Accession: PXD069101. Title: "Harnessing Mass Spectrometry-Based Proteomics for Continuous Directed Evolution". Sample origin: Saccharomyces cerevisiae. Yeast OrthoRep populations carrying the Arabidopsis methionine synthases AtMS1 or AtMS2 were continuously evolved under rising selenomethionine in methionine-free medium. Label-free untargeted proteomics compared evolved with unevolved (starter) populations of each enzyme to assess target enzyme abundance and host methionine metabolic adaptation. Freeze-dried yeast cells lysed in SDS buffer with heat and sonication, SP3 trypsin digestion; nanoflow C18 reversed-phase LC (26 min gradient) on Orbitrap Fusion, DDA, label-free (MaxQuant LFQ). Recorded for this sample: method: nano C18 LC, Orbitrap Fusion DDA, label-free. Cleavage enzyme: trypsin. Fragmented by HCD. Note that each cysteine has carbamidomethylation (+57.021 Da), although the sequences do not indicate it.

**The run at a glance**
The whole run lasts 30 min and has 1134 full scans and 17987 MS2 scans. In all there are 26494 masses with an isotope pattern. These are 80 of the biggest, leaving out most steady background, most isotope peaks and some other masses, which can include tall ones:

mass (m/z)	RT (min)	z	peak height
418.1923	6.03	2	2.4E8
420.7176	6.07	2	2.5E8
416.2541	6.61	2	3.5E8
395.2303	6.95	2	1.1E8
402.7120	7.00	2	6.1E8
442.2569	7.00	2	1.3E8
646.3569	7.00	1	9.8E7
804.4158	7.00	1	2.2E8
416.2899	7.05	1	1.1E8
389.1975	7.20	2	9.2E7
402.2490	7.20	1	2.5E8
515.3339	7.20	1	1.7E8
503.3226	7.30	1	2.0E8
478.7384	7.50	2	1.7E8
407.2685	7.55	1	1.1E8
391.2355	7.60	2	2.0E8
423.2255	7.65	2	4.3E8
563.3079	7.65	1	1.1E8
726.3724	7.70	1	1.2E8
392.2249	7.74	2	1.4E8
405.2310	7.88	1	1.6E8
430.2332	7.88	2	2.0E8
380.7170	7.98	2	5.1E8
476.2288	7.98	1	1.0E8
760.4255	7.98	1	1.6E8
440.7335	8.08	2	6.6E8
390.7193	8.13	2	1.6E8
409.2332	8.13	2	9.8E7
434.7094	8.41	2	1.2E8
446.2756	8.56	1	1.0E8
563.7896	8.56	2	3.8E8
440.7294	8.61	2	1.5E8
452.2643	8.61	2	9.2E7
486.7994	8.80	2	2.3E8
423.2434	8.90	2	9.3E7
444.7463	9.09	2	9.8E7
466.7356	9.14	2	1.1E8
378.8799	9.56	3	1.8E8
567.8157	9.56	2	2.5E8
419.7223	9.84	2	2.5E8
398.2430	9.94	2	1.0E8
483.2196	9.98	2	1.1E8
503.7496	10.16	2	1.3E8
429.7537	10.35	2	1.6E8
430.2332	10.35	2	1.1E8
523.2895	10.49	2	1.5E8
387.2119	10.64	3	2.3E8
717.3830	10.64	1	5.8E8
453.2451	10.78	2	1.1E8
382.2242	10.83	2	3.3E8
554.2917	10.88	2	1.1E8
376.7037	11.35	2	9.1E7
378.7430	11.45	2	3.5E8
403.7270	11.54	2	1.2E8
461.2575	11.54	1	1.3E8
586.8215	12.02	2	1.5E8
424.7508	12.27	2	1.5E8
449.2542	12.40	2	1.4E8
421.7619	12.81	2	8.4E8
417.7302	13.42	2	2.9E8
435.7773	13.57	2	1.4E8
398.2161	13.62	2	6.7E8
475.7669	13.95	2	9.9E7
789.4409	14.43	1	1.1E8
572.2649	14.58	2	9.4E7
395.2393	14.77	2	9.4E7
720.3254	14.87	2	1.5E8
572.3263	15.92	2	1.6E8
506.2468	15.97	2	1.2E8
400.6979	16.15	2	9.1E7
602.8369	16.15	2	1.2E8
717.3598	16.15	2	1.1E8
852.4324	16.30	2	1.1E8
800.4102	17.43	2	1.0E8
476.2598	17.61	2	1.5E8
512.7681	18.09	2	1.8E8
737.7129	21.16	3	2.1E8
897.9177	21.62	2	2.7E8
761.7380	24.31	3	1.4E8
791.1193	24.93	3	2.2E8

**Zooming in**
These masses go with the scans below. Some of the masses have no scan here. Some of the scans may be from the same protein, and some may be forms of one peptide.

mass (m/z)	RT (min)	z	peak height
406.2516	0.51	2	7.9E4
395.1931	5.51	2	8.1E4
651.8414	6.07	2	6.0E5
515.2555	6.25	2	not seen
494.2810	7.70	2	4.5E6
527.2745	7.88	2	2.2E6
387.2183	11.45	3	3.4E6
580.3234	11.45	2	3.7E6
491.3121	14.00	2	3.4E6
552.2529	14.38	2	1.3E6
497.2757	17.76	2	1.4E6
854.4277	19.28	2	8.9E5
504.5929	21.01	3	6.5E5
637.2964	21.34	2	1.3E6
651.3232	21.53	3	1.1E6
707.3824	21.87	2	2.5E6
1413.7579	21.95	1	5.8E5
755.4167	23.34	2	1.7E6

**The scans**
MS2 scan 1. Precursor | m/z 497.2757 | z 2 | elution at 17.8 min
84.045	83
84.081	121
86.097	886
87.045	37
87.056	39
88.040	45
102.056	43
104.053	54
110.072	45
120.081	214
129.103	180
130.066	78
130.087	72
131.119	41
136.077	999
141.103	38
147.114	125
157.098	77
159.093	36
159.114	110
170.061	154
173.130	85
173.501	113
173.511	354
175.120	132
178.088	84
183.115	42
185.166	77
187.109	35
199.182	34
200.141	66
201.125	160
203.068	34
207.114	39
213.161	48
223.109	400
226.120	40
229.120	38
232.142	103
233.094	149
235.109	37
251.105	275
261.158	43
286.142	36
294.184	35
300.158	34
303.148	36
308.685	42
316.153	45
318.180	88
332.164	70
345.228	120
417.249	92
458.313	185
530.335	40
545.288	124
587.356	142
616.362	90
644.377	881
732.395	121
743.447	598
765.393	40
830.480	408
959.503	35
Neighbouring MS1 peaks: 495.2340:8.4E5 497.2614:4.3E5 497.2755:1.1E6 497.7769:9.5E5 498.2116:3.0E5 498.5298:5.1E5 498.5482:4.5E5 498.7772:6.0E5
Putative peptide: YSVGEIIGR
Probability: 0.99
From: ATP synthase subunit g, mitochondrial (ATP20, Q12233)
Peak identities: 84.045 = immonium E-H2O, 86.097 = immonium L/I, 102.056 = immonium E, 129.103 = int(VG-CO), 136.077 = immonium Y, 157.098 = int(VG), 159.114 = int(SV-CO), 175.120 = y1, 187.109 = int(SV), 223.109 = a2, 232.142 = y2, 233.094 = b2-H2O, 251.105 = b2, 286.142 = int(VGE), 294.184 = y5++, 300.158 = int(GEI), 332.164 = b3-H2O, 345.228 = y3, 458.313 = y4, 587.356 = y5, 644.377 = y6, 743.447 = y7, 830.480 = y8

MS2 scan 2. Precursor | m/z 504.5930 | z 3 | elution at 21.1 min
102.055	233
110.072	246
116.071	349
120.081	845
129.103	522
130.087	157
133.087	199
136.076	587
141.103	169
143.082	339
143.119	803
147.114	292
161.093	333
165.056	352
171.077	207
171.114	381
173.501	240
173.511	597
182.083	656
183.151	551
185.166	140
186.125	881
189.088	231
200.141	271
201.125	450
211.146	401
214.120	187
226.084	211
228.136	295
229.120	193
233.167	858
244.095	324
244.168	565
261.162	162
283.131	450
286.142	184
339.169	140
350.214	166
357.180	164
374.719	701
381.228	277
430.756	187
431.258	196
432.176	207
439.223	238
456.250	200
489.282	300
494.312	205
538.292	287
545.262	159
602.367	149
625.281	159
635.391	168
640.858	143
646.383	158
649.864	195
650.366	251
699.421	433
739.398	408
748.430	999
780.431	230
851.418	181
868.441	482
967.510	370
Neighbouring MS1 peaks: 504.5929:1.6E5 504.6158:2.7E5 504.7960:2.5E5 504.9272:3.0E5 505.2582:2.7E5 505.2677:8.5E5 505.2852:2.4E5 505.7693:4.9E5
Putative peptide: STENIVENMLHPK
Probability: 0.99
From: D-arabinose dehydrogenase [NAD(P)+] heavy chain (ARA1, P38115)
Peak identities: 102.055 = immonium E, 110.072 = immonium H, 129.103 = y1-H2O, 130.087 = y1-NH3, 147.114 = y1, 161.093 = a2, 171.077 = b2-H2O, 189.088 = b2, 244.168 = y2, 381.228 = y3, 432.176 = b4, 494.312 = y4, 545.262 = b5, 739.398 = y6, 851.418 = y7-NH3, 868.441 = y7, 967.510 = y8

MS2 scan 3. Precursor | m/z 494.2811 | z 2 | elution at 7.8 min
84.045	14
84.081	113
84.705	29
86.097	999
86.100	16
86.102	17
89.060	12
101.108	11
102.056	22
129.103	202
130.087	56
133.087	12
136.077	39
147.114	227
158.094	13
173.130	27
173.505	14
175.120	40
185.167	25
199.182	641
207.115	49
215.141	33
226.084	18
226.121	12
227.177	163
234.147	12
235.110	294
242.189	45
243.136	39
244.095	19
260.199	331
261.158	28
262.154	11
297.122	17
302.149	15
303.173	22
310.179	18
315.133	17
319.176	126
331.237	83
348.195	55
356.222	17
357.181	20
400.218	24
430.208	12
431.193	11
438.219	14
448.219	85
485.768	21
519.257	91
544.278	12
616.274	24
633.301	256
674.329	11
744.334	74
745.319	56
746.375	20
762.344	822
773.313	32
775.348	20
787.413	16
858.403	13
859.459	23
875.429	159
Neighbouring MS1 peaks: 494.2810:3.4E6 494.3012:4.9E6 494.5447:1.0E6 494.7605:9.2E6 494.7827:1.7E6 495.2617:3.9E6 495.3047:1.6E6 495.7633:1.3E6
Putative peptide: KLENLENK
Probability: 0.99
From: F(1)-ATPase inhibitor STF1, mitochondrial (STF1, P01098)
Peak identities: 84.045 = immonium E-H2O, 84.081 = immonium K-NH3, 86.097 = immonium L/I, 101.108 = a1, 102.056 = immonium E, 129.103 = y1-H2O, 130.087 = y1-NH3, 147.114 = y1, 242.189 = b2, 261.158 = y2, 357.181 = int(LEN), 485.768 = precursor-NH3++, 746.375 = y6, 859.459 = y7

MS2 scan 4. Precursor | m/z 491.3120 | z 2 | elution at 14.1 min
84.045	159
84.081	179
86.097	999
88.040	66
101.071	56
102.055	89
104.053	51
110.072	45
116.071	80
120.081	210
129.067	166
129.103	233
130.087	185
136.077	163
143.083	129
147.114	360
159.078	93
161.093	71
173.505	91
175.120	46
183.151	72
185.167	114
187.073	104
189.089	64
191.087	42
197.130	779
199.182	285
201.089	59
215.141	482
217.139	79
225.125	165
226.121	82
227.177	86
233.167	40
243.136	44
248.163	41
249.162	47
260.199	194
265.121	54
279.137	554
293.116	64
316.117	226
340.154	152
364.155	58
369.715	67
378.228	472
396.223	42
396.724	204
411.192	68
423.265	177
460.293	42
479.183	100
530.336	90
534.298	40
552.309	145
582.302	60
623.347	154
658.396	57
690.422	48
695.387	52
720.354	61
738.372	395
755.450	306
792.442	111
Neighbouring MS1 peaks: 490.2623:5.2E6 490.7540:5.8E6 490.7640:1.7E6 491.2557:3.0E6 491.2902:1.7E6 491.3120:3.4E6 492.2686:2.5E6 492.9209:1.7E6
Putative peptide: QPLIKPASK
Probability: 0.90
From: Restriction of telomere capping protein 5 (RTC5, Q12108)
Peak identities: 84.045 = immonium Q-NH3, 84.081 = immonium K-NH3, 86.097 = immonium L/I, 101.071 = a1, 129.103 = y1-H2O, 130.087 = y1-NH3, 147.114 = y1, 226.121 = b2, 530.336 = y5

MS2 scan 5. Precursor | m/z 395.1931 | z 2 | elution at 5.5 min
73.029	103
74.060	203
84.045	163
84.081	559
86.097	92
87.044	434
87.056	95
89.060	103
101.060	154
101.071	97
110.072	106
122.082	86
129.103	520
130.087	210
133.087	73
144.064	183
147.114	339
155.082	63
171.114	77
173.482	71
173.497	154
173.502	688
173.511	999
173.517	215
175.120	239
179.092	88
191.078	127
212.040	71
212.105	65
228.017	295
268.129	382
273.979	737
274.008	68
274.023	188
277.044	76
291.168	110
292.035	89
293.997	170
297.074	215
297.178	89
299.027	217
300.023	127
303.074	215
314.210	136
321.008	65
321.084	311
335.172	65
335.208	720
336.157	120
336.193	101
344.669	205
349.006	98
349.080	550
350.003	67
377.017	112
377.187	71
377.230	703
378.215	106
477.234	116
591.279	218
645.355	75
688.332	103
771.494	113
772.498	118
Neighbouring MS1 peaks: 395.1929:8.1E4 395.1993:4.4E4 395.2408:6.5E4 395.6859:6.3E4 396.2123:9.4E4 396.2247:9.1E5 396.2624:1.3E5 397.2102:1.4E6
Putative peptide: TPNGEGSK
Probability: 0.90
From: Small ribosomal subunit protein uS10 (RPS20, P38701)
Peak identities: 74.060 = a1, 84.045 = immonium E-H2O, 84.081 = immonium K-NH3, 87.056 = immonium N, 129.103 = y1-H2O, 130.087 = y1-NH3, 147.114 = y1, 171.114 = a2, 291.168 = y3, 336.157 = y7-NH3++, 344.669 = y7++, 477.234 = y5, 591.279 = y6, 688.332 = y7

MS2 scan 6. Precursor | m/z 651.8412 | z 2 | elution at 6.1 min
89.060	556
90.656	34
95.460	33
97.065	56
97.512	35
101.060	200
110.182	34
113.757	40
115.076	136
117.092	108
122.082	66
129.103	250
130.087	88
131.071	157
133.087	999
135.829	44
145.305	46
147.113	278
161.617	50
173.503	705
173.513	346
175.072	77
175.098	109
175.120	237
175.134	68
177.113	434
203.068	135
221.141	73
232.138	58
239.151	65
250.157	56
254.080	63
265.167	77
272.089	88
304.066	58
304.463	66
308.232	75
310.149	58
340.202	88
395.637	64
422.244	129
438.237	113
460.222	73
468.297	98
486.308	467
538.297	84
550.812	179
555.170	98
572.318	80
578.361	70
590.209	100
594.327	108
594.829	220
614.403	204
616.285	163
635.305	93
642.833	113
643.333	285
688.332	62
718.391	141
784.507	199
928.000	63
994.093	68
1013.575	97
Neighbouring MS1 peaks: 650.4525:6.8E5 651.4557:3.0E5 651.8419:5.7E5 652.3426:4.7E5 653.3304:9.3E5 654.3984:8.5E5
Putative peptide: DSSNDAVKPNKK
Probability: 0.99
From: Threonine--tRNA ligase, cytoplasmic (THS1, P04801)
Peak identities: 129.103 = y1-H2O, 130.087 = y1-NH3, 147.113 = y1, 175.072 = a2, 203.068 = b2, 272.089 = b3-H2O, 340.202 = int(KPN), 468.297 = y4-H2O, 486.308 = y4, 550.812 = y10++, 590.209 = b6, 594.327 = y11++, 614.403 = y5, 642.833 = precursor-H2O++, 643.333 = precursor-NH3++, 784.507 = y7, 1013.575 = y9

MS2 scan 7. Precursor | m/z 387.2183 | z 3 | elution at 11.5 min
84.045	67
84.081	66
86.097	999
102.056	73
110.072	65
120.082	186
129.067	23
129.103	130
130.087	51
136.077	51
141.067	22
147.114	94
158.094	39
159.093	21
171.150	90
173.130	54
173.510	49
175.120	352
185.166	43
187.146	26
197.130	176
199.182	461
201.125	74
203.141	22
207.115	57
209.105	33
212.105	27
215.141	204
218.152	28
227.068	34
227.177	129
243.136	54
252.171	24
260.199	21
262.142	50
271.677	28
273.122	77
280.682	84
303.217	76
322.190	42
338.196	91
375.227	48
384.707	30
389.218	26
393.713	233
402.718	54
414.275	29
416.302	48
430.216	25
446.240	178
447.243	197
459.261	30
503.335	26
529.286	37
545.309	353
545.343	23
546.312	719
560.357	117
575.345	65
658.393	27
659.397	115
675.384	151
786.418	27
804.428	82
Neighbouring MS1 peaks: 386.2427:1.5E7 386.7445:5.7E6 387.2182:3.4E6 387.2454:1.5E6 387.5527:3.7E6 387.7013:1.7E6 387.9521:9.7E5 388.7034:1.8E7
Putative peptide: ELLEDGSIKR
Probability: 0.99
From: D-arabinose dehydrogenase [NAD(P)+] heavy chain (ARA1, P38115)
Peak identities: 84.045 = immonium E-H2O, 84.081 = immonium K-NH3, 86.097 = immonium L/I, 102.056 = a1, 158.094 = y1-NH3, 173.130 = int(SI-CO), 175.120 = y1, 199.182 = int(LL-CO), 201.125 = int(SI), 215.141 = a2, 227.177 = int(LL), 243.136 = b2, 252.171 = y4++, 271.677 = y5-H2O++, 280.682 = y5++, 303.217 = y2, 338.196 = y6++, 393.713 = y7-H2O++, 402.718 = y7++, 416.302 = y3, 459.261 = y8++, 503.335 = y4, 560.357 = y5, 675.384 = y6, 786.418 = y7-H2O, 804.428 = y7

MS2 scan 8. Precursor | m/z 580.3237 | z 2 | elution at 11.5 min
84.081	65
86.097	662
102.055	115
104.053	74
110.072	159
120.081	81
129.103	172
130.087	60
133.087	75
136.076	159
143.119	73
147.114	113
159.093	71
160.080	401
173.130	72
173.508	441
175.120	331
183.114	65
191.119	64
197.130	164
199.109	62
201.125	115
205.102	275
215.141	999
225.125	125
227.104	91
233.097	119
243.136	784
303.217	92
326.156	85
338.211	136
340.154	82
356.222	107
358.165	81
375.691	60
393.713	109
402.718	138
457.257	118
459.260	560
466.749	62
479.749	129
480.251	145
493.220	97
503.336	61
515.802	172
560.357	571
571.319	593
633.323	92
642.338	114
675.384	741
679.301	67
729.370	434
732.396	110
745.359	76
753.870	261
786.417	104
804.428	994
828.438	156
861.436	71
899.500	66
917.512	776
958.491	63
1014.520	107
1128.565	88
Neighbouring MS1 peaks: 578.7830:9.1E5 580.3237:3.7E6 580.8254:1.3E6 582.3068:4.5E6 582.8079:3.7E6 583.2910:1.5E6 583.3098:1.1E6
The same neutral mass as scan 7, in a different charge state and at about the same time. The peaks in common include scan 7's y1, y2, y4, y5, y6, y7, y7++ and y8++.
Putative peptide: ELLEDGSIKR
Probability: 0.99
From: D-arabinose dehydrogenase [NAD(P)+] heavy chain (ARA1, P38115)
Peak identities: 84.081 = immonium K-NH3, 86.097 = immonium L/I, 102.055 = a1, 173.130 = int(SI-CO), 175.120 = y1, 183.114 = int(SI-H2O), 201.125 = int(SI), 215.141 = a2, 225.125 = b2-H2O, 243.136 = b2, 303.217 = y2, 338.211 = b3-H2O, 340.154 = int(LED-H2O), 356.222 = b3, 358.165 = int(LED), 393.713 = y7-H2O++, 402.718 = y7++, 459.260 = y8++, 503.336 = y4, 515.802 = y9++, 560.357 = y5, 571.319 = precursor-H2O++, 675.384 = y6, 786.417 = y7-H2O, 804.428 = y7, 899.500 = y8-H2O, 917.512 = y8

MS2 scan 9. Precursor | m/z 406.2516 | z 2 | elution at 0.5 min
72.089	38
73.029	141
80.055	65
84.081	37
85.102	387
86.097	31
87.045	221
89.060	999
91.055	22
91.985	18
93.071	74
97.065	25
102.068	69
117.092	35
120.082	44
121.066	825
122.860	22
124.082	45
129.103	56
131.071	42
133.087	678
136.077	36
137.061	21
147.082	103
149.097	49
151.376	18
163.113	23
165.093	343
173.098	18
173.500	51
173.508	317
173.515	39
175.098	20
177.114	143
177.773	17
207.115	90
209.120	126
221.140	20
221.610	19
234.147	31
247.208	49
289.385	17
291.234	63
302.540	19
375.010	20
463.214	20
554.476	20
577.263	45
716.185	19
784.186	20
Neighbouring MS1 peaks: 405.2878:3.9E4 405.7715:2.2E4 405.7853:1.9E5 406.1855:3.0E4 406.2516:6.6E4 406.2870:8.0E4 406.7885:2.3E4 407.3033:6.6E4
Putative peptide: none found

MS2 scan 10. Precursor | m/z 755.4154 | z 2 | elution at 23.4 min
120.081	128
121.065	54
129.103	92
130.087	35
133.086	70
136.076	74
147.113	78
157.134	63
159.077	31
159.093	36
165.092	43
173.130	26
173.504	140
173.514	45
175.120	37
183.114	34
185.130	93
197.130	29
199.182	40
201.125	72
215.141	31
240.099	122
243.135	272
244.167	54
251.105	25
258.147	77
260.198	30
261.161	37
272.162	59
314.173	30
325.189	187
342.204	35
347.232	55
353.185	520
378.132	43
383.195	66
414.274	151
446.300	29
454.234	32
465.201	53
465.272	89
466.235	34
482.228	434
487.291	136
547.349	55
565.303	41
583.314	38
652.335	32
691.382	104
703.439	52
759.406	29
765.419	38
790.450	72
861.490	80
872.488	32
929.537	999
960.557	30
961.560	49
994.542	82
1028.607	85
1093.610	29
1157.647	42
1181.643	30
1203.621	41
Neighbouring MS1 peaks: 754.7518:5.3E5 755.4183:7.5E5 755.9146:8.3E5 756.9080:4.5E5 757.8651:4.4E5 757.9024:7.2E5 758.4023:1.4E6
Putative peptide: (-17.03)-QQLELERRQQAK
Probability: 0.90
From: Nuclear fusion protein BIK1 (BIK1, P11709)
Peak identities: 129.103 = y1-H2O, 130.087 = y1-NH3, 147.113 = y1, 201.125 = y2-NH3, 240.099 = b2, 325.189 = a3, 353.185 = b3, 454.234 = a4, 465.201 = b4-NH3, 482.228 = b4, 691.382 = y11-NH3++, 1028.607 = y8, 1157.647 = y9

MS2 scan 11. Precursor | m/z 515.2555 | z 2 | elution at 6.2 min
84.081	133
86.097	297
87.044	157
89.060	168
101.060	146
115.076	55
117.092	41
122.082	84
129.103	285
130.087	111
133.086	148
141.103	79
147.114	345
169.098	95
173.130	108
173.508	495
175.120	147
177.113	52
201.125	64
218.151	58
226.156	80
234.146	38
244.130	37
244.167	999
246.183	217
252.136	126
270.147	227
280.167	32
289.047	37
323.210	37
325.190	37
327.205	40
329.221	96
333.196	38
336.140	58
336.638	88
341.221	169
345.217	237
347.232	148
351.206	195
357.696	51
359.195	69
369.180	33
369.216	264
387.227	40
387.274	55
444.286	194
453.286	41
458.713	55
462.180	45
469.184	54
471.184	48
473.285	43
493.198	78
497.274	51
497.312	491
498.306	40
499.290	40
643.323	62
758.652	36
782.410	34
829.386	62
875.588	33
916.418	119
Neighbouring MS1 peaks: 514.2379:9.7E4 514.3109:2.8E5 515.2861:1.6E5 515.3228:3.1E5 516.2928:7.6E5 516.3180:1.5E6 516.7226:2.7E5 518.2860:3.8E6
Putative peptide: ISDAANSHSK
Probability: 0.98
From: Respiratory growth induced protein 1 (RGI1, P40043)
Peak identities: 84.081 = immonium K-NH3, 86.097 = immonium L/I, 129.103 = y1-H2O, 130.087 = y1-NH3, 147.114 = y1, 173.130 = a2, 201.125 = b2, 234.146 = y2, 369.180 = b4-H2O, 458.713 = y9++, 643.323 = y6, 829.386 = y8, 916.418 = y9

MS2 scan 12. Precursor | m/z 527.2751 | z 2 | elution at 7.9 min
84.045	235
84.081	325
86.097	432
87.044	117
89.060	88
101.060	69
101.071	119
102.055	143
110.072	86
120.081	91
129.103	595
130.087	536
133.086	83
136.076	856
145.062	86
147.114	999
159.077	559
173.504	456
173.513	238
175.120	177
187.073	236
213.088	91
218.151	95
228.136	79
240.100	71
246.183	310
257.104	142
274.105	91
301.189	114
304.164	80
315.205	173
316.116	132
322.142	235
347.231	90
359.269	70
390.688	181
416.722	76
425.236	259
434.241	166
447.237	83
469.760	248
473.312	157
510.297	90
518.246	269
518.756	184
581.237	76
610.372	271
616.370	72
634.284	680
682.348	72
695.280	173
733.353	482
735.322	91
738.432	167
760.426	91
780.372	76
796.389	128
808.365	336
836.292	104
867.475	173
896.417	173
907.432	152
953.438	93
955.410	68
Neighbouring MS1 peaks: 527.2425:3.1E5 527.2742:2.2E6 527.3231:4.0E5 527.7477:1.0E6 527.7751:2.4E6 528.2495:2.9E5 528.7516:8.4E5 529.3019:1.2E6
Putative peptide: N(+0.98)AEQHNLVK
Probability: 0.99
From: Small ribosomal subunit protein uS10 (RPS20, P38701)
Peak identities: 84.045 = immonium E-H2O, 84.081 = immonium K-NH3, 86.097 = immonium L/I, 101.071 = immonium Q, 102.055 = immonium E, 110.072 = immonium H, 129.103 = y1-H2O, 130.087 = y1-NH3, 147.114 = y1, 159.077 = a2, 187.073 = b2, 228.136 = int(NL), 246.183 = y2, 316.116 = b3, 359.269 = y3, 425.236 = y7-H2O++, 434.241 = y7++, 469.760 = y8++, 473.312 = y4, 518.756 = precursor-NH3++, 581.237 = b5, 610.372 = y5, 695.280 = b6, 738.432 = y6, 780.372 = a7, 808.365 = b7, 867.475 = y7, 907.432 = b8

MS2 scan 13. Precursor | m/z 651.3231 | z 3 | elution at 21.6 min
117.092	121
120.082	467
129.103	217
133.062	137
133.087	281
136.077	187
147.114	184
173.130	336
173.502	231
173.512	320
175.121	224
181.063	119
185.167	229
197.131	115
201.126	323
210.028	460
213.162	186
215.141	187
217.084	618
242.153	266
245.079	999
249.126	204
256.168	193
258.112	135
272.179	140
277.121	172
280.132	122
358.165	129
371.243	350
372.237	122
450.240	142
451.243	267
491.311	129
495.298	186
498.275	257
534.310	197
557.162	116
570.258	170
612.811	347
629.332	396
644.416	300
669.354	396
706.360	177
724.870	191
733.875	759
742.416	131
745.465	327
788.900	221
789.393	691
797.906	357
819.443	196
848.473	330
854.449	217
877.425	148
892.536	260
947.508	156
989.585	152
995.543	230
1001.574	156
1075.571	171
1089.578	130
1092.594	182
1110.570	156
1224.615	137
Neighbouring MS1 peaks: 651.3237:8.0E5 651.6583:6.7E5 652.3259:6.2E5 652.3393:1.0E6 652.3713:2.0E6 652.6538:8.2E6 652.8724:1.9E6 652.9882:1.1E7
Putative peptide: DELQELNDFGEKYPVR
Probability: 0.99
From: D-arabinose dehydrogenase [NAD(P)+] heavy chain (ARA1, P38115)
Peak identities: 120.082 = immonium F, 136.077 = immonium Y, 175.121 = y1, 197.131 = int(PV), 217.084 = a2, 242.153 = int(LQ), 245.079 = b2, 258.112 = int(QE), 358.165 = b3, 371.243 = y3, 498.275 = y8++, 534.310 = y4, 612.811 = y10++, 669.354 = y11++, 724.870 = y12-H2O++, 733.875 = y12++, 788.900 = y13-H2O++, 789.393 = y13-NH3++, 797.906 = y13++, 848.473 = y7, 854.449 = y14++, 995.543 = y8, 1110.570 = y9, 1224.615 = y10

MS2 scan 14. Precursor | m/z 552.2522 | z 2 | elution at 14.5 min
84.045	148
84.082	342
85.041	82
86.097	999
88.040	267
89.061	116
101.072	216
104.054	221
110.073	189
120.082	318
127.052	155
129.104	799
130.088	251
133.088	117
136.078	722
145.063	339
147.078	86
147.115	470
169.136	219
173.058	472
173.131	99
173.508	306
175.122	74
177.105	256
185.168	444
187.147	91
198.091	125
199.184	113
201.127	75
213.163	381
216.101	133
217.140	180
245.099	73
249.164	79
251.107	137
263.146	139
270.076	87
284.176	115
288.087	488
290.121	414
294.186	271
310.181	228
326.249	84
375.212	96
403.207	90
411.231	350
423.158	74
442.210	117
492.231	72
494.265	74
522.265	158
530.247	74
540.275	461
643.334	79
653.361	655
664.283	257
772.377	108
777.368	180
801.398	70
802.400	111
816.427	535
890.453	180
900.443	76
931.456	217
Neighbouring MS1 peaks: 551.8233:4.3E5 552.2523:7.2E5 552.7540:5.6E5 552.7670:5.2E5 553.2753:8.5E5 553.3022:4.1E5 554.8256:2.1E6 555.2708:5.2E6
Putative peptide: DGDYLETYK
Probability: 0.99
From: D-arabinose dehydrogenase [NAD(P)+] heavy chain (ARA1, P38115)
Peak identities: 84.045 = immonium E-H2O, 84.082 = immonium K-NH3, 86.097 = immonium L/I, 88.040 = a1, 129.104 = y1-H2O, 130.088 = y1-NH3, 136.078 = immonium Y, 145.063 = a2, 147.115 = y1, 173.058 = b2, 270.076 = b3-H2O, 288.087 = b3, 310.181 = y2, 411.231 = y3, 522.265 = y4-H2O, 540.275 = y4, 653.361 = y5, 816.427 = y6, 931.456 = y7

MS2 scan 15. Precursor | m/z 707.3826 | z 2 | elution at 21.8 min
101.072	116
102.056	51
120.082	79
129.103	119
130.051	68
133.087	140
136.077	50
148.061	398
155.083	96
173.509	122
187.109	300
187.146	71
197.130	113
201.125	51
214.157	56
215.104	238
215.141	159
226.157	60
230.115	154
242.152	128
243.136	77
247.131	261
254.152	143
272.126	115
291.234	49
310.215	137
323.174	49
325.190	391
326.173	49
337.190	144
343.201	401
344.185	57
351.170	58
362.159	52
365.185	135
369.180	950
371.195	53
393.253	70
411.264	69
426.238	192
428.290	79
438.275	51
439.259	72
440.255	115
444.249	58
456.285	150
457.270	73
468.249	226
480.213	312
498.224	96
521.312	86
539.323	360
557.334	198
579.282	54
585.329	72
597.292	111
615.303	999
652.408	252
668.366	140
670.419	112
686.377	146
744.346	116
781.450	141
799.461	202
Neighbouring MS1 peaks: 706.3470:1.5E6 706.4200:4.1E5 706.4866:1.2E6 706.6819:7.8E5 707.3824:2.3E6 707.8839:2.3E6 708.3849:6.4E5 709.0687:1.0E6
Putative peptide: ITQITIEPGVDVE
Probability: 0.99
From: Small ribosomal subunit protein uS10 (RPS20, P38701)
Peak identities: 101.072 = immonium Q, 102.056 = immonium E, 130.051 = y1-H2O, 148.061 = y1, 155.083 = int(PG), 187.109 = int(VD-CO), 187.146 = a2, 197.130 = b2-H2O, 214.157 = int(QI-CO), 215.104 = int(VD), 215.141 = b2, 230.115 = int(TQ), 242.152 = int(QI), 243.136 = int(IE), 247.131 = y2, 254.152 = int(PGV), 272.126 = int(GVD), 325.190 = b3-H2O, 326.173 = b3-NH3, 343.201 = b3, 344.185 = int(TIE), 362.159 = y3, 369.180 = int(PGVD), 371.195 = int(GVDV), 428.290 = a4, 438.275 = b4-H2O, 439.259 = b4-NH3, 444.249 = int(TQIT), 456.285 = b4, 457.270 = int(ITIE), 468.249 = int(PGVDV), 539.323 = b5-H2O, 557.334 = b5, 597.292 = y6-H2O, 615.303 = y6, 652.408 = b6-H2O, 670.419 = b6, 744.346 = y7, 781.450 = b7-H2O, 799.461 = b7

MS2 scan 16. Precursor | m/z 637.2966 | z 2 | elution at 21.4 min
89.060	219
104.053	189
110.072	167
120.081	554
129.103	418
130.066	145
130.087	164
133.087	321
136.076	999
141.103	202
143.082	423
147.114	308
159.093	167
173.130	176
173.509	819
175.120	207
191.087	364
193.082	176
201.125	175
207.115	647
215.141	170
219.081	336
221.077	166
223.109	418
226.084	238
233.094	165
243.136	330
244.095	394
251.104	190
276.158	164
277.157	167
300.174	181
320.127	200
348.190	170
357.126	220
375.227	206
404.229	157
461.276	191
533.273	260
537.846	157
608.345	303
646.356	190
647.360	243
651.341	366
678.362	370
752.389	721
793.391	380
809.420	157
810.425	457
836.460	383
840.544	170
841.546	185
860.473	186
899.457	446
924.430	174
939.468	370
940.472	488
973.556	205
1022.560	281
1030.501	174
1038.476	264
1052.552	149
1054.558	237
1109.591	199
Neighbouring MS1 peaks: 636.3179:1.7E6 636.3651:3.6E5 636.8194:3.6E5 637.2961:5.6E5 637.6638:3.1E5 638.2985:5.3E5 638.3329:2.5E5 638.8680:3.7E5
Putative peptide: ENMFTFEVEK
Probability: 0.99
From: Threonine--tRNA ligase, cytoplasmic (THS1, P04801)
Peak identities: 104.053 = immonium M, 120.081 = immonium F, 129.103 = y1-H2O, 130.087 = y1-NH3, 147.114 = y1, 226.084 = b2-H2O, 244.095 = b2, 276.158 = y2, 357.126 = b3-H2O, 375.227 = y3, 651.341 = y5, 752.389 = y6, 899.457 = y7, 1030.501 = y8

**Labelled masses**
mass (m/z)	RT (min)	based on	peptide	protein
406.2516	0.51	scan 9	unlabelled	-
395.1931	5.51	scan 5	TPNGEGSK	RPS20
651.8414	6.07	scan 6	DSSNDAVKPNKK	THS1
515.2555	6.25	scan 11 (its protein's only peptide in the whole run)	ISDAANSHSK	RGI1 (rests on one peptide)
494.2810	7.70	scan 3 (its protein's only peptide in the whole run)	KLENLENK	STF1 (rests on one peptide)
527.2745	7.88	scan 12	N(+0.98)AEQHNLVK	RPS20
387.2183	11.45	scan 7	ELLEDGSIKR	ARA1
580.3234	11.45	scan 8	ELLEDGSIKR	ARA1
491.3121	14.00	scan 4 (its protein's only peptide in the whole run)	QPLIKPASK	RTC5 (rests on one peptide)
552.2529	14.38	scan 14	DGDYLETYK	ARA1
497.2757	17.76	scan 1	YSVGEIIGR	ATP20
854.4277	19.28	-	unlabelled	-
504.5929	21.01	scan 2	STENIVENMLHPK	ARA1
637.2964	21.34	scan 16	ENMFTFEVEK	THS1
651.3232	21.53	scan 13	DELQELNDFGEKYPVR	ARA1
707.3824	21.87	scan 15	ITQITIEPGVDVE	RPS20
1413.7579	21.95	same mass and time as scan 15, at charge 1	ITQITIEPGVDVE	RPS20
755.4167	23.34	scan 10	(-17.03)-QQLELERRQQAK	BIK1

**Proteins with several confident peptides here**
- Scans 2, 7, 8, 13 and 14: 4 peptides of D-arabinose dehydrogenase [NAD(P)+] heavy chain (ARA1, P38115). These scans cover residues 7-19, 83-92, 164-172 and 304-319 of its 344 residues.
- Scans 5, 12 and 15: 3 peptides of Small ribosomal subunit protein uS10 (RPS20, P38701). These scans cover residues 44-52, 70-77 and 103-115 of its 121 residues.
- Scans 6 and 16: 2 peptides of Threonine--tRNA ligase, cytoplasmic (THS1, P04801). These scans cover residues 19-30 and 401-410 of its 734 residues.